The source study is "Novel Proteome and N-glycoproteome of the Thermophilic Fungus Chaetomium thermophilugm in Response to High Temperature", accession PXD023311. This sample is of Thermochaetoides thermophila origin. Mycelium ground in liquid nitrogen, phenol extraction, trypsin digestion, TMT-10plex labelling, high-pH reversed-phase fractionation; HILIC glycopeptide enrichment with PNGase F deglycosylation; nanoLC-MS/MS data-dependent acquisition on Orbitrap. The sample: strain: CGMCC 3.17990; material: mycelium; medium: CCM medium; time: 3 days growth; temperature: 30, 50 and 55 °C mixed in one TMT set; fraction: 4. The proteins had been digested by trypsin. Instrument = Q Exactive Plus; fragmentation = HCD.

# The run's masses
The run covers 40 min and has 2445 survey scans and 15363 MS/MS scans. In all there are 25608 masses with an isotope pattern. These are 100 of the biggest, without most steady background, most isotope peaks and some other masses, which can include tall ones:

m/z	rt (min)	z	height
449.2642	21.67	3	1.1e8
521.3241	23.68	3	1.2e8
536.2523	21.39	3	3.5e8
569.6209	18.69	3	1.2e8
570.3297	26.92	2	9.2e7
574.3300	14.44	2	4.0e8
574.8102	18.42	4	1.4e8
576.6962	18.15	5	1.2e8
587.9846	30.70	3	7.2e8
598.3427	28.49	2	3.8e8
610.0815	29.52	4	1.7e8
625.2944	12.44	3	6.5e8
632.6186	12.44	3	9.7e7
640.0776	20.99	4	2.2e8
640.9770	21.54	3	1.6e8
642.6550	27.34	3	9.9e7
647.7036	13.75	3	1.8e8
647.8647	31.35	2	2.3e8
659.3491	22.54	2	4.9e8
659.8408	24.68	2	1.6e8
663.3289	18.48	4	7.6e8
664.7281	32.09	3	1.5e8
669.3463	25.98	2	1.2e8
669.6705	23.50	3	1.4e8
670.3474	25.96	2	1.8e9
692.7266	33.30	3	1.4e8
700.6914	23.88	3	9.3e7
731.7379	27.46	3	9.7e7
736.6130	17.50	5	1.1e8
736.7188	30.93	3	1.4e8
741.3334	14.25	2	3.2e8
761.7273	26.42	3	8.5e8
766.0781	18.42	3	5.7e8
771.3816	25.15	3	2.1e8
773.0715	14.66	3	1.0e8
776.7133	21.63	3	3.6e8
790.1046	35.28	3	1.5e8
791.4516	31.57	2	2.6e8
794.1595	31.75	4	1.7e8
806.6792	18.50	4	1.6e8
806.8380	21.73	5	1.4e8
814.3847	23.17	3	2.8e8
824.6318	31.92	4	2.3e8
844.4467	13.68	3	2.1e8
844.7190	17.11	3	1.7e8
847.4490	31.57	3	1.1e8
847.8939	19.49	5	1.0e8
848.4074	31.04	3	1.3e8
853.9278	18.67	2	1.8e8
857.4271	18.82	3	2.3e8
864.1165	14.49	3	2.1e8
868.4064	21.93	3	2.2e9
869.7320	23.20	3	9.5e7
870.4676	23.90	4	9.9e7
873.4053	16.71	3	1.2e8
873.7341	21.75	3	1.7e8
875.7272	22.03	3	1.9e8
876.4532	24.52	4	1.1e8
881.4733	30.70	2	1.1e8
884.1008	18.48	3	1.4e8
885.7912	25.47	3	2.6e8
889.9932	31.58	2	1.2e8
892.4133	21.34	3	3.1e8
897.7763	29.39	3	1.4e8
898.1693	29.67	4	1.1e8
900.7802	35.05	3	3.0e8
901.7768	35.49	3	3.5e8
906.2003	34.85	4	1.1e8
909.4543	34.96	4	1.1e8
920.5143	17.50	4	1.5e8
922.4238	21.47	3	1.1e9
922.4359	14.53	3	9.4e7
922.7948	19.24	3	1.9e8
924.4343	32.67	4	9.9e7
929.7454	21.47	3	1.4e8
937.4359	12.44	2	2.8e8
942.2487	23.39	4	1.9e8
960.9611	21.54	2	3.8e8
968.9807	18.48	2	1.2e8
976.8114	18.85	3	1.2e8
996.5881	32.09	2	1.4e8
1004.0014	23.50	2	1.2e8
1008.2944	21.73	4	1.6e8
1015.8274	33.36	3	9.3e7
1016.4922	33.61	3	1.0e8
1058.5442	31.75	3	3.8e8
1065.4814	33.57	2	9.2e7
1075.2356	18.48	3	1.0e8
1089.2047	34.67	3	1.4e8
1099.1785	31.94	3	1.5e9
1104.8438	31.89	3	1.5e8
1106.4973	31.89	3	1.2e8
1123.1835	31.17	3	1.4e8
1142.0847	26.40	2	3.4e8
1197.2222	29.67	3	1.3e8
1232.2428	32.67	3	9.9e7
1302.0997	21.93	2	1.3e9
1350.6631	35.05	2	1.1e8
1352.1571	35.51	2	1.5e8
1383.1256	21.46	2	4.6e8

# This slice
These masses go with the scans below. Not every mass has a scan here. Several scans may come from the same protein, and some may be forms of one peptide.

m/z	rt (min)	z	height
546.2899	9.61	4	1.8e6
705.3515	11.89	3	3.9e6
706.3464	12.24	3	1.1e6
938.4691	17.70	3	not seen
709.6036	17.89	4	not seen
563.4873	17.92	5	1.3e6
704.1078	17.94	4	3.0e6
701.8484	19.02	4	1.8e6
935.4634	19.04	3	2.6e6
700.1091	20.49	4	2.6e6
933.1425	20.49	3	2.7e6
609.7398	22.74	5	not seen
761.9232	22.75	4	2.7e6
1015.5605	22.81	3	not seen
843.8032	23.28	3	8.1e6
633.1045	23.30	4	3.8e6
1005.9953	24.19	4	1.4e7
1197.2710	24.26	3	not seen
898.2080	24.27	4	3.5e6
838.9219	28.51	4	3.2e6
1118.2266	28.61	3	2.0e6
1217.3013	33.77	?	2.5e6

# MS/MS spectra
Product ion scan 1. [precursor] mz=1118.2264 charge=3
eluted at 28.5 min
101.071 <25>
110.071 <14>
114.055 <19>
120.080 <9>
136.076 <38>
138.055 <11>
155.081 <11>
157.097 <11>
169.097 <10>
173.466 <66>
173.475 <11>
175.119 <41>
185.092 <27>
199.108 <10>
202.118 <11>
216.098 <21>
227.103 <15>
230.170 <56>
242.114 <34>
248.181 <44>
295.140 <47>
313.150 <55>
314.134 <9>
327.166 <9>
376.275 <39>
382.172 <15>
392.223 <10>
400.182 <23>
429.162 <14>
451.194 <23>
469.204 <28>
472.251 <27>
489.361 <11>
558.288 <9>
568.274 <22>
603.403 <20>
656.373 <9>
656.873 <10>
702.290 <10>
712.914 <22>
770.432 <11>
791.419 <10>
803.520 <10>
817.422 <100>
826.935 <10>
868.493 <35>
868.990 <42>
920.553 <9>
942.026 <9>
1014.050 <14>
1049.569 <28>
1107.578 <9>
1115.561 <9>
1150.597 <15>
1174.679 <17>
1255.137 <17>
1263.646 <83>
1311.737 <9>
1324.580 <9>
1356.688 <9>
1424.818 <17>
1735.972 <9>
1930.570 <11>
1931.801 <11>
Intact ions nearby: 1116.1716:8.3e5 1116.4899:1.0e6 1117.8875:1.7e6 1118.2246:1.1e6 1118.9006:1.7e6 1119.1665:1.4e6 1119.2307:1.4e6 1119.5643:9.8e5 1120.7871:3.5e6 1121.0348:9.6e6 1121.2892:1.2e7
Best candidate: [+42.0106]-AQPSQSSVPESDAGSFPVDIHK[+229.1629]PFTPAER
Chance of being right: 0.99
Other candidates: none close
From: Mediator of RNA polymerase II transcription subunit 11 (MED11, G0SH09, Chaetomium thermophilum)
Interpreted peaks: y7+ = 817.422 | y21++ = 1263.646 | whole tag = 230.170 | internal QPS = 313.150 | internal QPS-H2O = 295.140 | y13++ isotope = 868.990 | y1+ = 175.119 | y13++ = 868.493 | b2+ = 242.114 | y17++ = 1049.569 | y4+ = 472.251 | imm Q = 101.071 | internal PSQS = 400.182 | y10++ = 712.914 | internal AGS = 216.098 | b1+ = 114.055 | y21-NH3++ = 1255.137 | y8+ = 1174.679 | y10+ = 1424.818 | y19++ = 1150.597 | internal PESD = 429.162 | y16++ = 1014.050 | imm H = 110.071 | y11++ = 770.432 | y9++ isotope = 656.873 | y14++ = 942.026 | y9++ = 656.373 | y23++ = 1356.688 | internal PES = 314.134 | y9+ = 1311.737 | imm F = 120.080 | y13+ = 1735.972

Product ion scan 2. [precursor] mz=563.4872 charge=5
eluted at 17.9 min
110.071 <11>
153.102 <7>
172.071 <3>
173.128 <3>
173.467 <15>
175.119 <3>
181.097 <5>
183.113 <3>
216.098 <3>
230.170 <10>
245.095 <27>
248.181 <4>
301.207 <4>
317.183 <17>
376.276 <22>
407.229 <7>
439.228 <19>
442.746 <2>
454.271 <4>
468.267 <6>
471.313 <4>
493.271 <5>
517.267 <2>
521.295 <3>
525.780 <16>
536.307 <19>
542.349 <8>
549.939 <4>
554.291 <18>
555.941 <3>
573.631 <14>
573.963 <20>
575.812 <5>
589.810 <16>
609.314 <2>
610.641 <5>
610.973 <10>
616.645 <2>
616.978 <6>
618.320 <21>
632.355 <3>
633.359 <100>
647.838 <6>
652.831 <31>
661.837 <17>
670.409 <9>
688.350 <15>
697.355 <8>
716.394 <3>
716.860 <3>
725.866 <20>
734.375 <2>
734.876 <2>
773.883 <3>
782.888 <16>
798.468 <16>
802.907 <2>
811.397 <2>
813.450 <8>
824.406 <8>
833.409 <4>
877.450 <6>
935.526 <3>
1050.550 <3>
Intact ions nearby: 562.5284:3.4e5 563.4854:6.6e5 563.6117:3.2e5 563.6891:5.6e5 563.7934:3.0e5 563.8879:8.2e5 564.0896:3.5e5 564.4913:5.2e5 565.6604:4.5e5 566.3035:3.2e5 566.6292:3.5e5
Best candidate: [+229.1629]-ALGAQQHDGAGSAGNTVTAPM[+15.9949]PC[+57.0215]K[+229.1629]
Chance of being right: 0.99
Other candidates: none close
From: Acetyl-CoA hydrolase (CTHT_0015140, G0S1X1, Chaetomium thermophilum)
Interpreted peaks: y3+ = 633.359 | b12-H2O++ = 652.831 | internal PM[+15.9949] = 245.095 | y1+ = 376.276 | b11++ = 618.320 | b14++ = 725.866 | y2+ = 536.307 | y5++ = 439.228 | b9++ = 554.291 | y3++ = 317.183 | b12++ = 661.837 | b15++ = 782.888 | b6+ = 798.468 | b10++ = 589.810 | b8++ = 525.780 | b13-H2O++ = 688.350 | imm H = 110.071 | whole tag = 230.170 | b5+ = 670.409 | b13++ = 697.355 | b4+ = 542.349 | y5-CH4SO+ = 813.450 | b16-H2O++ = 824.406 | y5-CH4SO++ = 407.229 | y5+ = 877.450 | b7++ = 468.267 | b3+ = 471.313 | b1+ = 301.207 | b16++ = 833.409 | internal NT = 216.098 | b7+ = 935.526 | y4-CH4SO+ = 716.394 | internal GN = 172.071 | b15-H2O++ = 773.883 | b14-H2O++ = 716.860 | b8+ = 1050.550 | b11-H2O++ = 609.314 | b8-NH3++ = 517.267

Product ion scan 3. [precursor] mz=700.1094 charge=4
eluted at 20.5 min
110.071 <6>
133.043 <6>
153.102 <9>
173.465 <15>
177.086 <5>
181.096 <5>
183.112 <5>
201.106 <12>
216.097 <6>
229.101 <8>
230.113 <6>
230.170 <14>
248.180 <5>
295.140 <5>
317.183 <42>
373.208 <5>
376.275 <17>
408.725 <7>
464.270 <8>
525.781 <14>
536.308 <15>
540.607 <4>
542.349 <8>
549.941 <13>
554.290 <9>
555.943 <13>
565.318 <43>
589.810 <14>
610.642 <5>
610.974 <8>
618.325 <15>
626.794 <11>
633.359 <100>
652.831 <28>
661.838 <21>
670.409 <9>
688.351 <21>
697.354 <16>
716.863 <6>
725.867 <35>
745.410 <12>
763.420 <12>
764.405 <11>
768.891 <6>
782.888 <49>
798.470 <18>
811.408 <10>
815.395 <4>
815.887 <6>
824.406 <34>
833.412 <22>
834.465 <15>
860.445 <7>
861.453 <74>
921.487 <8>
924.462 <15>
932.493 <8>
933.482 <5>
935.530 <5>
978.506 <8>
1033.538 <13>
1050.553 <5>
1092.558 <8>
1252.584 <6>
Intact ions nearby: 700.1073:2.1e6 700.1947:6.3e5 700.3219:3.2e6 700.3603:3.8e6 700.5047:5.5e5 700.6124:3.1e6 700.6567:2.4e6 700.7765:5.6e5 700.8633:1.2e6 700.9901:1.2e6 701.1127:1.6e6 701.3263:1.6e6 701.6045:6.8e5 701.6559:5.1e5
Relative to scan 2, this peptide measures about 15.99 Da lighter. Shared peaks include that scan's b13++, b14++, b15++, b16++, y1+, y2+, y3+ and y3++. Shifted by that mass: scan 2's y5+ to 861.453.
Best candidate: [+229.1629]-ALGAQQHDGAGSAGNTVTAPMPC[+57.0215]K[+229.1629]
Chance of being right: 0.99
Other candidates: none close
From: Acetyl-CoA hydrolase (CTHT_0015140, G0S1X1, Chaetomium thermophilum)
Interpreted peaks: y3+ = 633.359 | y5+ = 861.453 | b15++ = 782.888 | y3++ = 317.183 | b14++ = 725.867 | b16-H2O++ = 824.406 | b12-H2O++ = 652.831 | b16++ = 833.412 | b12++ = 661.838 | b13-H2O++ = 688.351 | b6+ = 798.470 | y1+ = 376.275 | b13++ = 697.354 | b11++ = 618.325 | y2+ = 536.308 | b18-H2O++ = 924.462 | whole tag = 230.170 | b10++ = 589.810 | b8++ = 525.781 | y7+ = 1033.538 | internal PM-CO = 201.106 | y4+ = 764.405 | b5+ = 670.409 | b9++ = 554.290 | y6+ = 932.493 | b4+ = 542.349 | internal PM = 229.101 | imm H = 110.071 | b14-H2O++ = 716.863 | internal NT = 216.097 | imm C(cam) = 133.043 | b8+ = 1050.553 | internal TVTA = 373.208 | b7+ = 935.530

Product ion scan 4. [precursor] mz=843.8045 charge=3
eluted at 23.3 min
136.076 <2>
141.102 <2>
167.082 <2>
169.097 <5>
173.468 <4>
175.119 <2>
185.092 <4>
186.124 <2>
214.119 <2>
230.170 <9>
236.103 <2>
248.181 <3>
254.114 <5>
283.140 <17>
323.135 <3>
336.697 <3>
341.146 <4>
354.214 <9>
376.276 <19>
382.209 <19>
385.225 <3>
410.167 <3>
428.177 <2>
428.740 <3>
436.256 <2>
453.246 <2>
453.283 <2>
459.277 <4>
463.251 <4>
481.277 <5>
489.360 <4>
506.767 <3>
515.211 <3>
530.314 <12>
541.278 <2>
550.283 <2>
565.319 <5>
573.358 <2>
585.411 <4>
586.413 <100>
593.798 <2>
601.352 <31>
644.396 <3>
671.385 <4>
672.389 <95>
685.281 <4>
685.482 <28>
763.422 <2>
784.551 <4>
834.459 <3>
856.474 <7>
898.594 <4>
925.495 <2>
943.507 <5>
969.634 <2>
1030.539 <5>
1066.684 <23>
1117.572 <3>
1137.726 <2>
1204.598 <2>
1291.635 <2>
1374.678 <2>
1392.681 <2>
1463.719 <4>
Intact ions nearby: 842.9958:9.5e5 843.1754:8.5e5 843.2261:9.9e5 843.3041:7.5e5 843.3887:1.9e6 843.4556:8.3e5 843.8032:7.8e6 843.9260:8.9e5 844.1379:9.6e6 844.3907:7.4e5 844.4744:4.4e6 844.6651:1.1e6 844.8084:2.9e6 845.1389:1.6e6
Best candidate: [+229.1629]-ASAAAAPSSSSSSTAPANVVPIK[+229.1629]
Chance of being right: 0.99
Other candidates: none close
From: Acetyl-CoA hydrolase (CTHT_0015140, G0S1X1, Chaetomium thermophilum)
Interpreted peaks: y3+ = 586.413 | b6+ = 672.389 | b5+ = 601.352 | y4+ = 685.482 | y8+ = 1066.684 | internal PANV = 382.209 | y1+ = 376.276 | internal PAN = 283.140 | b4+ = 530.314 | whole tag = 230.170 | b8+ = 856.474 | internal PANVV = 481.277 | internal AP = 169.097 | b9+ = 943.507 | b10+ = 1030.539 | y2+ = 489.360 | y6+ = 898.594 | b3+ = 459.277 | internal PS = 185.092 | b15+ = 1463.719 | y5+ = 784.551 | a6+ = 644.396 | b11+ = 1117.572 | b14+ = 1392.681 | b12+ = 1204.598 | internal AP-CO = 141.102 | b13+ = 1291.635 | internal NV-CO = 186.124 | a5+ = 573.358 | y7+ = 969.634 | internal NV = 214.119 | y9+ = 1137.726 | internal PS-H2O = 167.082 | b9-H2O+ = 925.495 | b14-H2O+ = 1374.678

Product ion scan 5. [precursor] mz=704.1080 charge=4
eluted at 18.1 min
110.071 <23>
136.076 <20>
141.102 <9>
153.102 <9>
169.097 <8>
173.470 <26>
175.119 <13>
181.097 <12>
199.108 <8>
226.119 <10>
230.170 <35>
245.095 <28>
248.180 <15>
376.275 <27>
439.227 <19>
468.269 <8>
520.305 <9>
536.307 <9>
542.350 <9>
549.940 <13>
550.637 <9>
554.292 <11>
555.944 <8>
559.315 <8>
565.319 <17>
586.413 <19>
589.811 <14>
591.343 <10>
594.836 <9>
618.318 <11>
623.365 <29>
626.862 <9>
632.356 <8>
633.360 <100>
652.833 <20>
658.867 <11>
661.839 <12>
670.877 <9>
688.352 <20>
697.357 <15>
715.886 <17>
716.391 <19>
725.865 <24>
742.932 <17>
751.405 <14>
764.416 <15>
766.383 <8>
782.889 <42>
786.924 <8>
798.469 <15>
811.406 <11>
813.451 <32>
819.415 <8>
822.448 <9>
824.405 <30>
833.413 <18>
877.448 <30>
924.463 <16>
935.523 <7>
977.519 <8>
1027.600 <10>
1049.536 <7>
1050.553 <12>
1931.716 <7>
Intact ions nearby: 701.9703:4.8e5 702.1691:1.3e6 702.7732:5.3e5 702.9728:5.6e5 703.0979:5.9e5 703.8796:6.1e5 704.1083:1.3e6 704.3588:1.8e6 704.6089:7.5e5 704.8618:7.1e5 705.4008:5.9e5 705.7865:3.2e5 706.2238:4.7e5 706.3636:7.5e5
Same neutral mass as scan 2, at another charge and at about the same time. The peaks in common include scan 2's b14++, b15++, b16++, y1+, y2+, y3+, y5+ and y5++.
Best candidate: [+229.1629]-ALGAQQHDGAGSAGNTVTAPM[+15.9949]PC[+57.0215]K[+229.1629]
Chance of being right: 0.99
Other candidates: none close
From: Acetyl-CoA hydrolase (CTHT_0015140, G0S1X1, Chaetomium thermophilum)
Interpreted peaks: y3+ = 633.360 | b15++ = 782.889 | whole tag = 230.170 | y5-CH4SO+ = 813.451 | b16-H2O++ = 824.405 | y5+ = 877.448 | internal PM[+15.9949] = 245.095 | y1+ = 376.275 | b14++ = 725.865 | imm H = 110.071 | b12-H2O++ = 652.833 | b13-H2O++ = 688.352 | y5++ = 439.227 | b16++ = 833.413 | b18-H2O++ = 924.463 | b6+ = 798.469 | b13++ = 697.357 | b10++ = 589.811 | b12++ = 661.839 | b8+ = 1050.553 | b11++ = 618.318 | b9++ = 554.292 | y2+ = 536.307 | b4+ = 542.350 | internal AP-CO = 141.102 | internal AP = 169.097 | b7++ = 468.269 | b7+ = 935.523 | y7+ = 1049.536

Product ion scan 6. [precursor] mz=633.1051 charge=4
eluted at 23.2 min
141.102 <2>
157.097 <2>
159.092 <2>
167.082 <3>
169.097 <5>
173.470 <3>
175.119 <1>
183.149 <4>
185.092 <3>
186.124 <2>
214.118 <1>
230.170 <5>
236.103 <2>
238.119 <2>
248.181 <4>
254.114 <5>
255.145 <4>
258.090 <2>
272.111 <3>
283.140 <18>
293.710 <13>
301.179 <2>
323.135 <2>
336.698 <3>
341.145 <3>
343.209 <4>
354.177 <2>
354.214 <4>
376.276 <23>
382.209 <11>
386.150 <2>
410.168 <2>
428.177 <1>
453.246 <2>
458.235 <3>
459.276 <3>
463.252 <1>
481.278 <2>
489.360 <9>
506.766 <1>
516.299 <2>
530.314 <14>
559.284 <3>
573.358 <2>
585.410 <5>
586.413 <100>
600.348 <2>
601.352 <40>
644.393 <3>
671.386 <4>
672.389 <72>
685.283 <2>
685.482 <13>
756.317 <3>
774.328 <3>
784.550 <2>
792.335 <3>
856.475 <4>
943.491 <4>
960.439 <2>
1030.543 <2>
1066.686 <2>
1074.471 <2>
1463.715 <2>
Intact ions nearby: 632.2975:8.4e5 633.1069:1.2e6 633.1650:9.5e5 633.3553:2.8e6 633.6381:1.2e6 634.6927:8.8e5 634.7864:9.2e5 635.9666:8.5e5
The same neutral mass as scan 4, at another charge and at about the same time. Recurring here: scan 4's b10+, b15+, y1+, y2+, y3+, y4+, y5+ and y8+.
Best candidate: [+229.1629]-ASAAAAPSSSSSSTAPANVVPIK[+229.1629]
Chance of being right: 0.99
Other candidates: none close
From: Acetyl-CoA hydrolase (CTHT_0015140, G0S1X1, Chaetomium thermophilum)
Interpreted peaks: y3+ = 586.413 | b6+ = 672.389 | b5+ = 601.352 | y1+ = 376.276 | internal PAN = 283.140 | b4+ = 530.314 | y4+ = 685.482 | y3++ = 293.710 | internal PANV = 382.209 | y2+ = 489.360 | whole tag = 230.170 | internal AP = 169.097 | b8+ = 856.475 | b3+ = 459.276 | a6+ = 644.393 | internal PS = 185.092 | internal PS-H2O = 167.082 | internal AP-CO = 141.102 | internal PANVV = 481.278 | y8+ = 1066.686 | b15+ = 1463.715 | internal NV-CO = 186.124 | internal PS-CO = 157.097 | a5+ = 573.358 | y5+ = 784.550 | b10+ = 1030.543 | internal APAN = 354.177 | internal NV = 214.118

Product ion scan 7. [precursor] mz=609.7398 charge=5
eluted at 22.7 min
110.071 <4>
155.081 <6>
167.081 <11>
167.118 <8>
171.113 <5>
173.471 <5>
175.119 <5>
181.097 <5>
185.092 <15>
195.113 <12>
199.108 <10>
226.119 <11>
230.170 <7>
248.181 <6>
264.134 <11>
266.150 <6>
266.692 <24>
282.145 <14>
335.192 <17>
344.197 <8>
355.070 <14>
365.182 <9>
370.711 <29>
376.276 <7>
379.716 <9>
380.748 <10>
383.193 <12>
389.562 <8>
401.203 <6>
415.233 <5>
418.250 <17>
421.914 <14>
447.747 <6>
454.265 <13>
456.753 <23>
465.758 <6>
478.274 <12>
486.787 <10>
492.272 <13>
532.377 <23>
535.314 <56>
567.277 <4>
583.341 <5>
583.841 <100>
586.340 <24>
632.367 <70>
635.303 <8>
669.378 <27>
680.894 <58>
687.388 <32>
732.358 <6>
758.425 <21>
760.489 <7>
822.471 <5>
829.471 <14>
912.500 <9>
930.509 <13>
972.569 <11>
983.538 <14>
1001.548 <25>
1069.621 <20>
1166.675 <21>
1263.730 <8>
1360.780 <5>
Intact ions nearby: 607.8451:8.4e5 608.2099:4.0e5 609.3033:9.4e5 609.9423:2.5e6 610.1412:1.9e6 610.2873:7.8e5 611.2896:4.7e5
Best candidate: [+229.1629]-STPATAATAPTTTPSVPPPPPDLDK[+229.1629]R
Chance of being right: 0.99
Other candidates: none close
From: Clustered mitochondria protein homolog (CLU1, G0S6Y4, Chaetomium thermophilum)
Interpreted peaks: y8++ = 583.841 | y9++ = 632.367 | y10++ = 680.894 | y7++ = 535.314 | b5+ = 687.388 | b5-H2O+ = 669.378 | b9+ = 1001.548 | b4+ = 586.340 | y2++ = 266.692 | y2+ = 532.377 | b6+ = 758.425 | y8+ = 1166.675 | y7+ = 1069.621 | b2+ = 418.250 | internal PS = 185.092 | b9-H2O+ = 983.538 | y9+++ = 421.914 | b7+ = 829.471 | y10+++ = 454.265 | b8+ = 930.509 | internal PP = 195.113 | y6-NH3++ = 478.274 | internal PS-H2O = 167.081 | y6+ = 972.569 | y6++ = 486.787 | y4++ = 380.748 | internal TP = 199.108 | b8-H2O+ = 912.500 | internal PPPDLD = 635.303 | internal PP-CO = 167.118 | y8+++ = 389.562 | y9+ = 1263.730 | y4+ = 760.489 | whole tag = 230.170 | internal PTTT = 401.203 | internal TP-H2O = 181.097 | internal TP-CO = 171.113 | y10+ = 1360.780 | y1+ = 175.119 | y13++ = 822.471

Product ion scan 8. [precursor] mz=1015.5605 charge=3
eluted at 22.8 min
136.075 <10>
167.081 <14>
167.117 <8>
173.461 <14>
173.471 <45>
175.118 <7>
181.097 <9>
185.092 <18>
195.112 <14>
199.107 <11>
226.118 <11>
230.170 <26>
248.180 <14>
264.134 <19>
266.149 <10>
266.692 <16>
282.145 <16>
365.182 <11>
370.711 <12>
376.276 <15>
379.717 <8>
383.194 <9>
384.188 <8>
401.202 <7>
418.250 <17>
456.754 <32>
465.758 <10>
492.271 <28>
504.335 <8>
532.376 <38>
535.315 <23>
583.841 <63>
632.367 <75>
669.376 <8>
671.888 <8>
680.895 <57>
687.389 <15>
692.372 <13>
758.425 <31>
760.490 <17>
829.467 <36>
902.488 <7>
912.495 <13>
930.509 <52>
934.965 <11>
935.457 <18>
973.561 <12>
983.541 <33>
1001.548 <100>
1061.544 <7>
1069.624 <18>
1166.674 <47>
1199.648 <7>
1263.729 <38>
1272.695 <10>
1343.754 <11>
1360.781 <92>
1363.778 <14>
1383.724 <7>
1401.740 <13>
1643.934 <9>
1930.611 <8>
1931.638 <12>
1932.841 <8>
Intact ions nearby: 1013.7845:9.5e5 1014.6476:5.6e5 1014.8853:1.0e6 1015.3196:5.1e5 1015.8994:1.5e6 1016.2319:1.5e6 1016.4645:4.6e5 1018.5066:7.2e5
The same neutral mass as scan 7, at another charge and at about the same time. Recurring here: scan 7's y7+, y7++, y8+, y8++, y9+, y9++, y10+ and y10++.
Best candidate: [+229.1629]-STPATAATAPTTTPSVPPPPPDLDK[+229.1629]R
Chance of being right: 0.99
Other candidates: none close
From: Clustered mitochondria protein homolog (CLU1, G0S6Y4, Chaetomium thermophilum)
Interpreted peaks: b9+ = 1001.548 | y10+ = 1360.781 | y9++ = 632.367 | y8++ = 583.841 | y10++ = 680.895 | b8+ = 930.509 | y8+ = 1166.674 | y9+ = 1263.729 | y2+ = 532.376 | b7+ = 829.467 | b9-H2O+ = 983.541 | b6+ = 758.425 | whole tag = 230.170 | y7++ = 535.315 | y7+ = 1069.624 | internal PS = 185.092 | b2+ = 418.250 | y4+ = 760.490 | y2++ = 266.692 | b5+ = 687.389 | internal PP = 195.112 | internal PS-H2O = 167.081 | b8-H2O+ = 912.495 | b13+ = 1401.740 | internal TP = 199.107 | y10-NH3+ = 1343.754 | internal TP-H2O = 181.097 | y13+ = 1643.934 | b5-H2O+ = 669.376 | internal PP-CO = 167.117 | y10-H2O++ = 671.888 | b13-H2O+ = 1383.724 | internal PTTT = 401.202 | b11+ = 1199.648 | y1+ = 175.118

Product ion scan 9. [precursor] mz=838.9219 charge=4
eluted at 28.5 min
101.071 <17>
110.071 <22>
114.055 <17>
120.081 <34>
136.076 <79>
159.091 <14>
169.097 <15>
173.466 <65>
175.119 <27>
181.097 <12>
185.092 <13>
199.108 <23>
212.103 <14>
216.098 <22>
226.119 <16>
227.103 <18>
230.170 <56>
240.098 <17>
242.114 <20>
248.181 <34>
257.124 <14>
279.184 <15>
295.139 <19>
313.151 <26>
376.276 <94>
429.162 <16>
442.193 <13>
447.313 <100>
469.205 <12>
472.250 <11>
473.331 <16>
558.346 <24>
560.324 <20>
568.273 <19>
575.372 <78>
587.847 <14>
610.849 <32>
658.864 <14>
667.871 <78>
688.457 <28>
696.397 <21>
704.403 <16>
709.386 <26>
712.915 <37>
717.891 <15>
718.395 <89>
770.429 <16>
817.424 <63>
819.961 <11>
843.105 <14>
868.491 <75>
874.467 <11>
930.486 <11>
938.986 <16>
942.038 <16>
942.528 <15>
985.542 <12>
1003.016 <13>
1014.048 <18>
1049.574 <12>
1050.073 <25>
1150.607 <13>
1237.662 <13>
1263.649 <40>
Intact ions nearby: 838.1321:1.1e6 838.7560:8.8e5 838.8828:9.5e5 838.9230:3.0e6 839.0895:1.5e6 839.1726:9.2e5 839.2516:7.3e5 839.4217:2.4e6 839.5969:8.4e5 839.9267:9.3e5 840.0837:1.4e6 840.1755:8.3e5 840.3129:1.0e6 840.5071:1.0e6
The same neutral mass as scan 1, at another charge and at about the same time. Recurring here: scan 1's y10++, y11++, y13++, y14++, y16++, y17++, y19++ and y21++.
Best candidate: [+42.0106]-AQPSQSSVPESDAGSFPVDIHK[+229.1629]PFTPAER
Chance of being right: 0.99
Other candidates: none close
From: Mediator of RNA polymerase II transcription subunit 11 (MED11, G0SH09, Chaetomium thermophilum)
Interpreted peaks: y13++ = 868.491 | y7+ = 817.424 | whole tag = 230.170 | y21++ = 1263.649 | y10++ = 712.915 | imm F = 120.081 | y1+ = 175.119 | internal QPS = 313.151 | y17++ isotope = 1050.073 | imm H = 110.071 | internal AGS = 216.098 | b2+ = 242.114 | internal QPS-H2O = 295.139 | y16++ = 1014.048 | b1+ = 114.055 | imm Q = 101.071 | y11++ = 770.429 | internal PESD = 429.162 | y10-NH3++ = 704.403 | y14++ = 942.038 | y8++ = 587.847 | y19++ = 1150.607 | y15++ = 985.542 | y17++ = 1049.574 | y4+ = 472.250 | y12++ = 819.961

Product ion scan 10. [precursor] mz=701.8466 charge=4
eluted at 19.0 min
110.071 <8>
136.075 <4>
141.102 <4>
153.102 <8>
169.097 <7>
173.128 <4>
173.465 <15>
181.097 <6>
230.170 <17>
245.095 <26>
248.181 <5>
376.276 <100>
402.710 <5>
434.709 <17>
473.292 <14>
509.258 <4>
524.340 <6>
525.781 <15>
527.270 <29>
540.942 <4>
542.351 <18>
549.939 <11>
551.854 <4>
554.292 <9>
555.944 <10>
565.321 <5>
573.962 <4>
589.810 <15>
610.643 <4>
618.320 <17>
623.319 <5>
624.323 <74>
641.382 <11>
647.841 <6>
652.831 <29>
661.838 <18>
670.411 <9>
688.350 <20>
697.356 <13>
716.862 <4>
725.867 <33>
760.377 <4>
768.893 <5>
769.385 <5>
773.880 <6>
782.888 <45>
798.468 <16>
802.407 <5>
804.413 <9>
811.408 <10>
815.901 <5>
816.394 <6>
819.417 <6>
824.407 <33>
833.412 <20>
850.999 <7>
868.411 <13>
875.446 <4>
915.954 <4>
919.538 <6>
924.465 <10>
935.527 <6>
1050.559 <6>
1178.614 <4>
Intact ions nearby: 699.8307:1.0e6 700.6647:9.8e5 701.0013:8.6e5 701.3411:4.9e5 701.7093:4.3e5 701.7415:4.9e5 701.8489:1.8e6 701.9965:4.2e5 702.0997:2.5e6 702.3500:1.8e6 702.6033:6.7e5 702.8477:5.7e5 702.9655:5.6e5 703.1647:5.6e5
Against scan 2, this peptide measures about 9.04 Da lighter. Shared peaks include that scan's b10++, b11++, b12++, b13++, b14++, b15++, b16++ and y1+. Shifted by that mass, divided by the ion's charge: that scan's y2+ to 527.270, y3+ to 624.323, y5+ to 868.411, y5++ to 434.709.
Best candidate: [+229.1629]-ALGAQQHDGAGSAGNTVTAPM[+15.9949]PC[+47.9847]K[+229.1629]
Chance of being right: 0.90
Other candidates: none close
From: Acetyl-CoA hydrolase (CTHT_0015140, G0S1X1, Chaetomium thermophilum)
Interpreted peaks: y1+ = 376.276 | y3+ = 624.323 | b15++ = 782.888 | b16-H2O++ = 824.407 | b14++ = 725.867 | b12-H2O++ = 652.831 | y2+ = 527.270 | internal PM[+15.9949] = 245.095 | b16++ = 833.412 | b13-H2O++ = 688.350 | b4+ = 542.351 | b12++ = 661.838 | whole tag = 230.170 | b11++ = 618.320 | y5++ = 434.709 | b6+ = 798.468 | b8++ = 525.781 | b10++ = 589.810 | b13++ = 697.356 | y5+ = 868.411 | b18-H2O++ = 924.465 | y5-CH4SO+ = 804.413 | b5+ = 670.411 | b9++ = 554.292 | imm H = 110.071 | internal AP = 169.097 | b4-H2O+ = 524.340 | b15-H2O++ = 773.880 | b8+ = 1050.559 | b7+ = 935.527 | y5-CH4SO++ = 402.710 | internal AP-CO = 141.102 | y6-CH4SO+ = 875.446 | y2-H2O+ = 509.258 | b14-H2O++ = 716.862 | b10+ = 1178.614

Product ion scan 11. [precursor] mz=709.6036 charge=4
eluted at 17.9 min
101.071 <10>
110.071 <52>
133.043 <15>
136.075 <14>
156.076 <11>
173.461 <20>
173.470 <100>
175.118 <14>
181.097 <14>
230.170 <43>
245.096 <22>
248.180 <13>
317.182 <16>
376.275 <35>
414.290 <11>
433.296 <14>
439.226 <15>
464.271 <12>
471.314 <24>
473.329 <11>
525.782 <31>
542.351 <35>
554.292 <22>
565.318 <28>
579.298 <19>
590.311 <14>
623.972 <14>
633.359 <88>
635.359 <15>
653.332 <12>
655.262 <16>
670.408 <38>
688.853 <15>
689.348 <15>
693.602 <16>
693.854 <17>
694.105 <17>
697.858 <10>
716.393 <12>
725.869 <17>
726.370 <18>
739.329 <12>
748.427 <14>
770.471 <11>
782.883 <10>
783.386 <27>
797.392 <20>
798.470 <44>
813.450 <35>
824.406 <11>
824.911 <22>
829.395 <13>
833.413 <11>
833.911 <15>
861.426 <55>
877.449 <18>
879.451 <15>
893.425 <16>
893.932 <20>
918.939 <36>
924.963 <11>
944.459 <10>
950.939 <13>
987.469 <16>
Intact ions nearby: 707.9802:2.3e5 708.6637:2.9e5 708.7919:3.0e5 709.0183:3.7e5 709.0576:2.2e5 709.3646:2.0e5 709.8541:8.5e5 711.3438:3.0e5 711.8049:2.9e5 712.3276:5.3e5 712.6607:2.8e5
Best candidate: not identified

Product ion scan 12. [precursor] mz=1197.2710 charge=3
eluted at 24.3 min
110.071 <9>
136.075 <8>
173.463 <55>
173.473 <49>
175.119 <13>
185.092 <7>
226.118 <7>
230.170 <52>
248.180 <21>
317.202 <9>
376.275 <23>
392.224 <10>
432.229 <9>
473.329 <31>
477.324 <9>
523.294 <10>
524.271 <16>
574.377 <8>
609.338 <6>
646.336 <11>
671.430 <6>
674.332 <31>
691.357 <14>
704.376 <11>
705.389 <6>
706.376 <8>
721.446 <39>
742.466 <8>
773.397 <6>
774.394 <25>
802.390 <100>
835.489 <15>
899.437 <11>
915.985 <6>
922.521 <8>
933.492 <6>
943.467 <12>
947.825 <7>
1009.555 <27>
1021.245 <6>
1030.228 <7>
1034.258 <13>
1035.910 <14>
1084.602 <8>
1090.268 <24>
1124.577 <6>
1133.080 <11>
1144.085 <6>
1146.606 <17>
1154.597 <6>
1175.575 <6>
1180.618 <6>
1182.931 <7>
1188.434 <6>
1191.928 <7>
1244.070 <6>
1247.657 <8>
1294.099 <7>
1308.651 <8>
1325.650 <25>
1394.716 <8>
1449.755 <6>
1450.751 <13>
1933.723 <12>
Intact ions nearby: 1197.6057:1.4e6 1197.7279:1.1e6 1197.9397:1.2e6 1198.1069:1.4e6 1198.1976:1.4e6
Best candidate: [+229.1629]-SDNQQPPSIEPTSNTTTITTTHSSNPFTK[+229.1629]
Chance of being right: 0.99
Other candidates: none close
From: Rhomboid family membrane protein (CTHT_0066470, G0SGI7, Chaetomium thermophilum)
Interpreted peaks: b5+ = 802.390 | whole tag = 230.170 | y4+ = 721.446 | b4+ = 674.332 | y7+ = 1009.555 | a5+ = 774.394 | b10+ = 1325.650 | y1+ = 376.275 | y8+ = 1146.606 | internal PPSIE = 524.271 | y5+ = 835.489 | b6+ = 899.437 | a4+ = 646.336 | y19++ = 1133.080 | imm H = 110.071 | b2+ = 432.229 | y2+ = 477.324 | b1+ = 317.202 | y9+ = 1247.657 | y6+ = 922.521 | y24++ = 1394.716 | internal QP = 226.118 | internal PS = 185.092 | y11+ = 1449.755 | y19-NH3++ = 1124.577 | y15++ = 933.492

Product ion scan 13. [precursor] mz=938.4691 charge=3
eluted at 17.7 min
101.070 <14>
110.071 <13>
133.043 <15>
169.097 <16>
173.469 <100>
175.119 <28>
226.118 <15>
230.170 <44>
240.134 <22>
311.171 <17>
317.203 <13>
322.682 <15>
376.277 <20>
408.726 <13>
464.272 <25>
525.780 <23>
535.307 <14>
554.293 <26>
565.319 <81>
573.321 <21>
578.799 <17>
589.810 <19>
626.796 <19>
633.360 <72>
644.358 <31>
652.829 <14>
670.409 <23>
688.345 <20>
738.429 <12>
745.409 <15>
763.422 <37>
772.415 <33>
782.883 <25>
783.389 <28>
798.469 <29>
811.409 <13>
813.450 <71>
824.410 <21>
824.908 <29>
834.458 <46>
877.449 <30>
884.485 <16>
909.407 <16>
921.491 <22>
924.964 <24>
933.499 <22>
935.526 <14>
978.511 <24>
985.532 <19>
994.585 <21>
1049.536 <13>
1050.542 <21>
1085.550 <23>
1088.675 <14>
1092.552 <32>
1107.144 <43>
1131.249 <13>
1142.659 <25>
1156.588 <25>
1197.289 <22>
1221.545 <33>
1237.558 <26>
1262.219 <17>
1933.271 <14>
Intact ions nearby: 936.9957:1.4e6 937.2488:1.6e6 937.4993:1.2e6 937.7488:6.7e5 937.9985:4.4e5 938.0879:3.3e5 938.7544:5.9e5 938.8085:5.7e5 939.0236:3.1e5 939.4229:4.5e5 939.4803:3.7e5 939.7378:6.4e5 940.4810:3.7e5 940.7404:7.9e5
Same neutral mass as scan 2, in a different charge state and at about the same time. Recurring here: that scan's b7+, b8++, b9++, b10++, b15++, y1+, y3+ and y5+.
Best candidate: [+229.1629]-ALGAQQHDGAGSAGNTVTAPM[+15.9949]PC[+57.0215]K[+229.1629]
Chance of being right: 0.90
Other candidates: none close
From: Acetyl-CoA hydrolase (CTHT_0015140, G0S1X1, Chaetomium thermophilum)
Interpreted peaks: y3+ = 633.360 | y5-CH4SO+ = 813.450 | whole tag = 230.170 | y5+ = 877.449 | b16-H2O++ isotope = 824.908 | b6+ = 798.469 | b15++ isotope = 783.389 | b9++ = 554.293 | b15++ = 782.883 | b18-NH3++ = 924.964 | b5+ = 670.409 | b8++ = 525.780 | b16-H2O++ = 824.410 | y1+ = 376.277 | b13-H2O++ = 688.345 | y7-CH4SO+ = 985.532 | b10++ = 589.810 | y6-CH4SO+ = 884.485 | imm C(cam) = 133.043 | imm Q = 101.070 | b7+ = 935.526 | b12-H2O++ = 652.829 | y7+ = 1049.536 | imm H = 110.071

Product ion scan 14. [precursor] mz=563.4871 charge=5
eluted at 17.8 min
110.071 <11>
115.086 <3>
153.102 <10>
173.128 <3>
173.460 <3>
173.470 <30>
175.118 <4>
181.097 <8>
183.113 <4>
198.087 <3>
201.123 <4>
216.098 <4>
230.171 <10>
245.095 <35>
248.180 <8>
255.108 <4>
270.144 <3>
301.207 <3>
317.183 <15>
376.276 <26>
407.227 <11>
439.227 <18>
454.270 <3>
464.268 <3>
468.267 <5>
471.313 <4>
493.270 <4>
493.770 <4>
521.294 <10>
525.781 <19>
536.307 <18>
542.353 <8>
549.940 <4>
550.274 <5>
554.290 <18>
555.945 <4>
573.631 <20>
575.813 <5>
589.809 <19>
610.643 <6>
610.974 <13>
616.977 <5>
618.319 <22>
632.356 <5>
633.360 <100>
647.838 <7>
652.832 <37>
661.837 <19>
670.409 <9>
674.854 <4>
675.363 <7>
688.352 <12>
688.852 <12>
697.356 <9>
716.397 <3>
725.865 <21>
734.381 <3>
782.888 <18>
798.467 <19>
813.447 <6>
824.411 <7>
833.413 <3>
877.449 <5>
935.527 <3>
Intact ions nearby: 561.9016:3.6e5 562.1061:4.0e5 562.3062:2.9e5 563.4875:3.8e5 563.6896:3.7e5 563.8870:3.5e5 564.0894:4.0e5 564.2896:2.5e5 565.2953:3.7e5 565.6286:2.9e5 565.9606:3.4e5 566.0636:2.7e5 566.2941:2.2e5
Same precursor as scan 2 and at about the same time. Recurring here: that scan's b15++, b16++, y1+, y2+, y3+, y3++, y5+ and y5++.
Best candidate: [+229.1629]-ALGAQQHDGAGSAGNTVTAPM[+15.9949]PC[+57.0215]K[+229.1629]
Chance of being right: 0.99
Other candidates: none close
From: Acetyl-CoA hydrolase (CTHT_0015140, G0S1X1, Chaetomium thermophilum)
Interpreted peaks: y3+ = 633.360 | b12-H2O++ = 652.832 | internal PM[+15.9949] = 245.095 | y1+ = 376.276 | b11++ = 618.319 | b14++ = 725.865 | b12++ = 661.837 | b6+ = 798.467 | b10++ = 589.809 | b8++ = 525.781 | b15++ = 782.888 | b9++ = 554.290 | y5++ = 439.227 | y2+ = 536.307 | y3++ = 317.183 | b13-H2O++ isotope = 688.852 | b13-H2O++ = 688.352 | y5-CH4SO++ = 407.227 | imm H = 110.071 | whole tag = 230.171 | b13++ = 697.356 | b5+ = 670.409 | b4+ = 542.353 | b16-H2O++ = 824.411 | y5-CH4SO+ = 813.447 | y5+ = 877.449 | b7++ = 468.267 | b3+ = 471.313 | internal NT = 216.098 | internal TV-H2O = 183.113 | internal TV = 201.123 | internal TV-CO = 173.128 | internal TAP = 270.144 | y4-CH4SO+ = 716.397 | b16++ = 833.413 | internal NT-H2O = 198.087 | b7+ = 935.527 | b1+ = 301.207

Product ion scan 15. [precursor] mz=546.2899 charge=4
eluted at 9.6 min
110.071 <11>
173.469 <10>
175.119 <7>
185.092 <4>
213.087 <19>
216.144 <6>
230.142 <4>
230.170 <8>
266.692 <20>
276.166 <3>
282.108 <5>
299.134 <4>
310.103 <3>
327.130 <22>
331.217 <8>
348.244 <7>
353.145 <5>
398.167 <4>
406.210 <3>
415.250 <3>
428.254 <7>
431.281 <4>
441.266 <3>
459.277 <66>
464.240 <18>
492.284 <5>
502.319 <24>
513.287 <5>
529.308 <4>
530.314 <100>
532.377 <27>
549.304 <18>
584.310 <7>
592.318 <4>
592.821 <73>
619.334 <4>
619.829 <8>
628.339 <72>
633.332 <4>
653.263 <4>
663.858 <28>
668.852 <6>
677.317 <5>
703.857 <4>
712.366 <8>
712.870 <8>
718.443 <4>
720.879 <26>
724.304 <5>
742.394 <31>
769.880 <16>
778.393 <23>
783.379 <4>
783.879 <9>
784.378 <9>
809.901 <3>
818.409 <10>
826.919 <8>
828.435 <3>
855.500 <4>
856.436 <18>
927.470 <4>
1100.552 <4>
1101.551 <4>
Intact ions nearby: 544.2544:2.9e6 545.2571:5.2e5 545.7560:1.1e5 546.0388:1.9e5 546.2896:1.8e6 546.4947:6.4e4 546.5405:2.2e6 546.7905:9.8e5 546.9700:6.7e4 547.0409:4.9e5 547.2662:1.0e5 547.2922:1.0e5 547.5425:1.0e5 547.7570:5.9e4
Best candidate: [+229.1629]-TQAPDNAASNQHADK[+229.1629]R
Chance of being right: 0.99
Other candidates: none close
From: Myb/SANT-like domain-containing protein (CTHT_0064930, G0SG39, Chaetomium thermophilum)
Interpreted peaks: b3+ = 530.314 | y8++ = 592.821 | y9++ = 628.339 | b2+ = 459.277 | b5+ = 742.394 | y10++ = 663.858 | y2+ = 532.377 | y11++ = 720.879 | a3+ = 502.319 | y12++ = 778.393 | internal PDN = 327.130 | y2++ = 266.692 | internal PD = 213.087 | y7++ = 549.304 | b6+ = 856.436 | y12-NH3++ = 769.880 | imm H = 110.071 | y13-NH3++ = 818.409 | b1+ = 331.217 | y11-NH3++ isotope = 712.870 | y13++ = 826.919 | y9-NH3++ = 619.829 | whole tag = 230.170 | y11-NH3++ = 712.366 | y8-NH3++ = 584.310 | y1+ = 175.119 | y5++ = 428.254 | b3-NH3+ = 513.287 | y6++ = 492.284 | b7+ = 927.470 | internal PD-CO = 185.092 | y9-H2O++ = 619.334 | a2+ = 431.281 | internal APDN = 398.167 | y5+ = 855.500 | y4+ = 718.443 | b2-H2O+ = 441.266

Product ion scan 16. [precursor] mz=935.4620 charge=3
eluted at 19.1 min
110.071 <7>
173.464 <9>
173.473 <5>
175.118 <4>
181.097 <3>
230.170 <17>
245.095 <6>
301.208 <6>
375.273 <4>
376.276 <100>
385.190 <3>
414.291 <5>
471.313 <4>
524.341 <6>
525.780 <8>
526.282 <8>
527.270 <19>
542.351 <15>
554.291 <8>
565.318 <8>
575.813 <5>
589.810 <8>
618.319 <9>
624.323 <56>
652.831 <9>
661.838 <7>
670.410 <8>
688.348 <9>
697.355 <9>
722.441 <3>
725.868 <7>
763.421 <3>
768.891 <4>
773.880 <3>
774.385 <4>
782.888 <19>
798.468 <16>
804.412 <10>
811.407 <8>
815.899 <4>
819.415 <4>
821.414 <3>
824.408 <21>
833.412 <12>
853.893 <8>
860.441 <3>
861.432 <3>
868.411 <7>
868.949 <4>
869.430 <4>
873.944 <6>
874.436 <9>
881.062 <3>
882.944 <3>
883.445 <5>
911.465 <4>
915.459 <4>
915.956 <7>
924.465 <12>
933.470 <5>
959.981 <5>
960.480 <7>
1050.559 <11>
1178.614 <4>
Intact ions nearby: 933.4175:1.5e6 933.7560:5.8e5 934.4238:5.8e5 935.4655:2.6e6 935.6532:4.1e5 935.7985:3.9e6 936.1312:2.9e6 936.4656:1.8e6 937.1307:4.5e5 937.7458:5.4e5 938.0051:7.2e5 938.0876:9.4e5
Same neutral mass as scan 10, in a different charge state and at about the same time. Recurring here: that scan's b13++, b14++, b15++, b16++, y1+, y2+, y3+ and y5+.
Best candidate: [+229.1629]-ALGAQQHDGAGSAGNTVTAPM[+15.9949]PC[+47.9847]K[+229.1629]
Chance of being right: 0.90
Other candidates: none close
From: Acetyl-CoA hydrolase (CTHT_0015140, G0S1X1, Chaetomium thermophilum)
Interpreted peaks: y1+ = 376.276 | y3+ = 624.323 | b16-H2O++ = 824.408 | b15++ = 782.888 | y2+ = 527.270 | whole tag = 230.170 | b6+ = 798.468 | b4+ = 542.351 | b18-H2O++ = 924.465 | b16++ = 833.412 | b8+ = 1050.559 | y5-CH4SO+ = 804.412 | b12-H2O++ = 652.831 | b17-NH3++ = 874.436 | b11++ = 618.319 | b13-H2O++ = 688.348 | b13++ = 697.355 | b8++ isotope = 526.282 | b8++ = 525.780 | b5+ = 670.410 | b9++ = 554.291 | b10++ = 589.810 | b14++ = 725.868 | b19-NH3++ = 960.480 | b12++ = 661.838 | y5+ = 868.411 | imm H = 110.071 | internal PM[+15.9949] = 245.095 | b1+ = 301.208 | b17-H2O++ = 873.944 | b4-H2O+ = 524.341 | b2+ = 414.291 | b19-H2O++ = 959.981 | b18++ = 933.470 | b17++ isotope = 883.445 | b15-H2O++ isotope = 774.385 | b10+ = 1178.614 | b3+ = 471.313 | b17++ = 882.944 | b15-H2O++ = 773.880

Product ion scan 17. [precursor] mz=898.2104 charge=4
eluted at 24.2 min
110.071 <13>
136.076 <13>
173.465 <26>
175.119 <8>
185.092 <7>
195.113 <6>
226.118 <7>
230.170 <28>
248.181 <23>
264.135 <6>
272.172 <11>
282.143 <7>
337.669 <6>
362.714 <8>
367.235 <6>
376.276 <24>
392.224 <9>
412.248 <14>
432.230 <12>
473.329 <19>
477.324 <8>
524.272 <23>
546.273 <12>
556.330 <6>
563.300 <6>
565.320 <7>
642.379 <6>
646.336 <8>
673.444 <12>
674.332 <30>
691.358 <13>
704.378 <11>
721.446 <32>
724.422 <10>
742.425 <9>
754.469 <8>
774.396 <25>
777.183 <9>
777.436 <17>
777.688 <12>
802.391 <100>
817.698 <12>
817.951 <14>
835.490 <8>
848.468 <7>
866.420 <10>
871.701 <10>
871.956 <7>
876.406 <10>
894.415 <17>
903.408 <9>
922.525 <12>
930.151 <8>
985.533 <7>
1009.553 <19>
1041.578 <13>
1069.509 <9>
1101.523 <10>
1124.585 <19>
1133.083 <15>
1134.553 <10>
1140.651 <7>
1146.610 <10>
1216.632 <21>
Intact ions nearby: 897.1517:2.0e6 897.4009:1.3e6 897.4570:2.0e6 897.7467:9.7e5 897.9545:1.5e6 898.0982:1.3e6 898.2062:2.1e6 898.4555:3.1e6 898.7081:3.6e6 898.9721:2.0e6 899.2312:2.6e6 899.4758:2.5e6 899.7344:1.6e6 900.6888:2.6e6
The same neutral mass as scan 12, at another charge and at about the same time. Shared peaks include scan 12's y1+, y2+, y4+, y5+, y6+, y7+, y8+ and y19++.
Best candidate: [+229.1629]-SDNQQPPSIEPTSNTTTITTTHSSNPFTK[+229.1629]
Chance of being right: 0.90
Other candidates: none close
From: Rhomboid family membrane protein (CTHT_0066470, G0SGI7, Chaetomium thermophilum)
Interpreted peaks: b5+ = 802.391 | y4+ = 721.446 | b4+ = 674.332 | whole tag = 230.170 | a5+ = 774.396 | y1+ = 376.276 | internal PPSIE = 524.272 | y7+ = 1009.553 | y19++ = 1133.083 | imm H = 110.071 | b3+ = 546.273 | b2+ = 432.230 | y6+ = 922.525 | y8+ = 1146.610 | y2+ = 477.324 | y5+ = 835.490 | y24+++ = 930.151 | a4+ = 646.336 | internal PPS = 282.143 | internal PPS-H2O = 264.135

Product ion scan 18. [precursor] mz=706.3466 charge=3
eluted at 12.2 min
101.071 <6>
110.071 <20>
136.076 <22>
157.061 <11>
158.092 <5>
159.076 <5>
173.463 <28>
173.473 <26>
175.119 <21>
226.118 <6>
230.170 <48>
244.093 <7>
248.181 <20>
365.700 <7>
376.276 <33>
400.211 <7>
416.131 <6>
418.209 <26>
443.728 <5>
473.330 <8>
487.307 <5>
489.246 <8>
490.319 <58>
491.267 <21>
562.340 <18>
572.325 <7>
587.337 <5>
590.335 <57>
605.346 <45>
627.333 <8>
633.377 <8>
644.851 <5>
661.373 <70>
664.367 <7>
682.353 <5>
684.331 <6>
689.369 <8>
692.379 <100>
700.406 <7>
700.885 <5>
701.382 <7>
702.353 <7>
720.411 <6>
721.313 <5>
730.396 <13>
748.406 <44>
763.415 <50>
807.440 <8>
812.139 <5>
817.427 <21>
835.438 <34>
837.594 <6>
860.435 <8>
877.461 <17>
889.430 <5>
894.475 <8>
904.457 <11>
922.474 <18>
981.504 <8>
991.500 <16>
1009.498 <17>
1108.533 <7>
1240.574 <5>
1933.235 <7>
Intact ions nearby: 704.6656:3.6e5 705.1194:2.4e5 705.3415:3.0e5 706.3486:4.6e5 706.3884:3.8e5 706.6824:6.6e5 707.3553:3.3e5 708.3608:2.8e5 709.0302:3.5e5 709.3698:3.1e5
Best candidate: [+229.1629]-SSSVASSSSN[+0.9840]NNASDNK[+229.1629] isolated at M+2
Chance of being right: 0.45
Other candidates: [+229.1629]-SSSVASSSSNN[+0.9840]NASDNK[+229.1629] isolated at M+2, 0.30; [+229.1629]-SSSVASSSSNNNASDNK[+229.1629] isolated at M+3, 0.15
From: K Homology domain-containing protein (CTHT_0008720, G0S047, Chaetomium thermophilum)
Interpreted peaks under the best match: y4+ = 692.379 | b5+ = 661.373 | y2+ = 490.319 | b4+ = 590.335 | y5+ = 763.415 | whole tag = 230.170 | y3+ = 605.346 | b6+ = 748.406 | b7+ = 835.438 | y1+ = 376.276 | b7-H2O+ = 817.427 | b3+ = 491.267 | b8+ = 922.474 | a4+ = 562.340 | b9+ = 1009.498 | y6+ = 877.461 | y7+ = 991.500 | b6-H2O+ = 730.396 | b8-H2O+ = 904.457 | a7+ = 807.440 | a5+ = 633.377 | a8+ = 894.475 | a9+ = 981.504 | y6-NH3+ = 860.435 | b4-H2O+ = 572.325 | a6+ = 720.411 | internal AS = 159.076 | y3-H2O+ = 587.337

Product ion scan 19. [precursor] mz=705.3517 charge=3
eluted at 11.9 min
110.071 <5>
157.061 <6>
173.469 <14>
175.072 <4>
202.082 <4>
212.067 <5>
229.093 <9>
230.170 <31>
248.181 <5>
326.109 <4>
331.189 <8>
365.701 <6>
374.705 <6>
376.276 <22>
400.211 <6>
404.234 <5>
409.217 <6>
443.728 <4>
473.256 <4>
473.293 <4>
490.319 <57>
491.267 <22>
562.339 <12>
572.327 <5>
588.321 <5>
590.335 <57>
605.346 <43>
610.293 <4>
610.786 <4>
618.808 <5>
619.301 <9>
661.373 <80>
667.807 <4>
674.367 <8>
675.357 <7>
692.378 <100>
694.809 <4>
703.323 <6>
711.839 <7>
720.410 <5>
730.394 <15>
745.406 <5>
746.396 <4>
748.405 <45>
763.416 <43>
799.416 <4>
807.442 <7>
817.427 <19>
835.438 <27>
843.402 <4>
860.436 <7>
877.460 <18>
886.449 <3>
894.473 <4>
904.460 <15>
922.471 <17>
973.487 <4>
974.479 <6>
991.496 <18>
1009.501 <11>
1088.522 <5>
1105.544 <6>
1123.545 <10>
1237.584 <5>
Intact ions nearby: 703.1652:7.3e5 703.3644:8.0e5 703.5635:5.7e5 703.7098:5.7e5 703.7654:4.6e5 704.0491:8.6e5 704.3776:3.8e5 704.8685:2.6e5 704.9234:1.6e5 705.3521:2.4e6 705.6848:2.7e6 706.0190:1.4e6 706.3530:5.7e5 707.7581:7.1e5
Best candidate: [+229.1629]-SSSVASSSSNNNASDNK[+229.1629]
Chance of being right: 0.99
Other candidates: none close
From: K Homology domain-containing protein (CTHT_0008720, G0S047, Chaetomium thermophilum)
Interpreted peaks: y4+ = 692.378 | b5+ = 661.373 | b4+ = 590.335 | y2+ = 490.319 | b6+ = 748.405 | y3+ = 605.346 | y5+ = 763.416 | whole tag = 230.170 | b7+ = 835.438 | y1+ = 376.276 | b3+ = 491.267 | b7-H2O+ = 817.427 | y6+ = 877.460 | y7+ = 991.496 | b8+ = 922.471 | b8-H2O+ = 904.460 | b6-H2O+ = 730.394 | a4+ = 562.339 | b9+ = 1009.501 | b10+ = 1123.545 | internal NN = 229.093 | y4-H2O+ = 674.367 | a7+ = 807.442 | y4-NH3+ = 675.357 | y6-NH3+ = 860.436 | y8+ = 1105.544 | internal SS-H2O = 157.061 | y7-NH3+ = 974.479 | b4-H2O+ = 572.327 | b11+ = 1237.584 | y8-NH3+ = 1088.522 | a6+ = 720.410 | y3-NH3+ = 588.321 | y5-H2O+ = 745.406 | b2+ = 404.234 | y2-NH3+ = 473.293 | a8+ = 894.473 | internal SS = 175.072 | b3-H2O+ = 473.256 | y7-H2O+ = 973.487 | internal SN = 202.082 | y5-NH3+ = 746.396

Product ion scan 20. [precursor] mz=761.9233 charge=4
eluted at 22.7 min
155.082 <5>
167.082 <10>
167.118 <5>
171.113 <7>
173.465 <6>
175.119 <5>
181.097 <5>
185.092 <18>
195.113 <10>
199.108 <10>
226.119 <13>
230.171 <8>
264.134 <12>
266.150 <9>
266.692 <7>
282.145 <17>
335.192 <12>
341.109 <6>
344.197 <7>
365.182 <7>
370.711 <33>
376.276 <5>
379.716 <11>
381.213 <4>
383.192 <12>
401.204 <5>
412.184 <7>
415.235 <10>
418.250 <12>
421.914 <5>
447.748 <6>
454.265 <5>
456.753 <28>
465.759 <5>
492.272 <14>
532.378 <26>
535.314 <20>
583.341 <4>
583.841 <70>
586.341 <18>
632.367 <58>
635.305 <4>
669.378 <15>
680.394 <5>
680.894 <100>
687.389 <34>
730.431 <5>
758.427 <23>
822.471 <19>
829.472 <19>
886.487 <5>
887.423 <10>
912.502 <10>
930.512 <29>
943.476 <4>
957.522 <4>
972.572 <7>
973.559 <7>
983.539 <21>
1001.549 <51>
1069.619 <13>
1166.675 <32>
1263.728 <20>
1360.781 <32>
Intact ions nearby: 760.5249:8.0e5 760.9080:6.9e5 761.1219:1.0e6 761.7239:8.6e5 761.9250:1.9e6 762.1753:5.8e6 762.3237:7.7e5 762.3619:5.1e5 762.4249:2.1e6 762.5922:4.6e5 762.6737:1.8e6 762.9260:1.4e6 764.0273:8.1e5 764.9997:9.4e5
Same neutral mass as scan 7, in a different charge state and at about the same time. The peaks in common include scan 7's y8++, y9+, y9++, y9+++, y10+, y10++, y10+++ and y13++.
Best candidate: [+229.1629]-STPATAATAPTTTPSVPPPPPDLDK[+229.1629]R
Chance of being right: 0.99
Other candidates: none close
From: Clustered mitochondria protein homolog (CLU1, G0S6Y4, Chaetomium thermophilum)
Interpreted peaks: y10++ = 680.894 | y8++ = 583.841 | y9++ = 632.367 | b9+ = 1001.549 | b5+ = 687.389 | y8+ = 1166.675 | y10+ = 1360.781 | b8+ = 930.512 | y2+ = 532.378 | b6+ = 758.427 | b9-H2O+ = 983.539 | y7++ = 535.314 | y9+ = 1263.728 | y13++ = 822.471 | internal PS = 185.092 | b4+ = 586.341 | b5-H2O+ = 669.378 | y7+ = 1069.619 | b2+ = 418.250 | internal TP = 199.108 | internal PP = 195.113 | b8-H2O+ = 912.502 | internal PS-H2O = 167.082 | whole tag = 230.171 | y6+ = 972.572 | internal TP-CO = 171.113 | y2++ = 266.692 | a9+ = 973.559 | internal PTTT = 401.204 | y10+++ = 454.265 | internal TP-H2O = 181.097 | y9+++ = 421.914 | y11++ = 730.431 | internal PP-CO = 167.118 | y1+ = 175.119 | internal PSVP = 381.213 | internal PPPDLD = 635.305

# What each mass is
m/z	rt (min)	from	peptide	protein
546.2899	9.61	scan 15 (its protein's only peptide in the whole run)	[+229.1629]-TQAPDNAASNQHADK[+229.1629]R	Myb/SANT-like domain-containing protein (G0SG39) (rests on one peptide)
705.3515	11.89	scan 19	[+229.1629]-SSSVASSSSNNNASDNK[+229.1629]	K Homology domain-containing protein (G0S047)
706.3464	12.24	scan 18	[+229.1629]-SSSVASSSSN[+0.9840]NNASDNK[+229.1629] isolated at M+2 (uncertain)	K Homology domain-containing protein (G0S047)
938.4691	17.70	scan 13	[+229.1629]-ALGAQQHDGAGSAGNTVTAPM[+15.9949]PC[+57.0215]K[+229.1629]	Acetyl-CoA hydrolase (G0S1X1)
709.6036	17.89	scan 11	unknown	-
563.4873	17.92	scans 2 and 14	[+229.1629]-ALGAQQHDGAGSAGNTVTAPM[+15.9949]PC[+57.0215]K[+229.1629]	Acetyl-CoA hydrolase (G0S1X1)
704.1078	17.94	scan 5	[+229.1629]-ALGAQQHDGAGSAGNTVTAPM[+15.9949]PC[+57.0215]K[+229.1629]	Acetyl-CoA hydrolase (G0S1X1)
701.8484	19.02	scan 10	[+229.1629]-ALGAQQHDGAGSAGNTVTAPM[+15.9949]PC[+47.9847]K[+229.1629]	Acetyl-CoA hydrolase (G0S1X1)
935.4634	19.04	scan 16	[+229.1629]-ALGAQQHDGAGSAGNTVTAPM[+15.9949]PC[+47.9847]K[+229.1629]	Acetyl-CoA hydrolase (G0S1X1)
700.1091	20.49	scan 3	[+229.1629]-ALGAQQHDGAGSAGNTVTAPMPC[+57.0215]K[+229.1629]	Acetyl-CoA hydrolase (G0S1X1)
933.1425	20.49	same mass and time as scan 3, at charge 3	[+229.1629]-ALGAQQHDGAGSAGNTVTAPMPC[+57.0215]K[+229.1629]	Acetyl-CoA hydrolase (G0S1X1)
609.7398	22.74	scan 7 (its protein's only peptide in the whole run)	[+229.1629]-STPATAATAPTTTPSVPPPPPDLDK[+229.1629]R	CLU1 (rests on one peptide)
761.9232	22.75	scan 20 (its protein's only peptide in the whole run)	[+229.1629]-STPATAATAPTTTPSVPPPPPDLDK[+229.1629]R	CLU1 (rests on one peptide)
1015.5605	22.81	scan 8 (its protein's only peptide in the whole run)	[+229.1629]-STPATAATAPTTTPSVPPPPPDLDK[+229.1629]R	CLU1 (rests on one peptide)
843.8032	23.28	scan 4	[+229.1629]-ASAAAAPSSSSSSTAPANVVPIK[+229.1629]	Acetyl-CoA hydrolase (G0S1X1)
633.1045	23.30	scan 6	[+229.1629]-ASAAAAPSSSSSSTAPANVVPIK[+229.1629]	Acetyl-CoA hydrolase (G0S1X1)
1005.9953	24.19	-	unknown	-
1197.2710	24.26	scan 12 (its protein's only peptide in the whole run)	[+229.1629]-SDNQQPPSIEPTSNTTTITTTHSSNPFTK[+229.1629]	Rhomboid family membrane protein (G0SGI7) (rests on one peptide)
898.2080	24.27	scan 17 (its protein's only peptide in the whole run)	[+229.1629]-SDNQQPPSIEPTSNTTTITTTHSSNPFTK[+229.1629]	Rhomboid family membrane protein (G0SGI7) (rests on one peptide)
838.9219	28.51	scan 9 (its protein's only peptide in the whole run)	[+42.0106]-AQPSQSSVPESDAGSFPVDIHK[+229.1629]PFTPAER	MED11 (rests on one peptide)
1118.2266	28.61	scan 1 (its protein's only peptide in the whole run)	[+42.0106]-AQPSQSSVPESDAGSFPVDIHK[+229.1629]PFTPAER	MED11 (rests on one peptide)
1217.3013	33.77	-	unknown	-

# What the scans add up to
- Scans 2, 3, 4, 5, 6, 10, 13, 14 and 16: 2 peptides of Acetyl-CoA hydrolase (CTHT_0015140, G0S1X1, Chaetomium thermophilum). These scans cover residues 673-695 and 1310-1333 of its 1587 residues.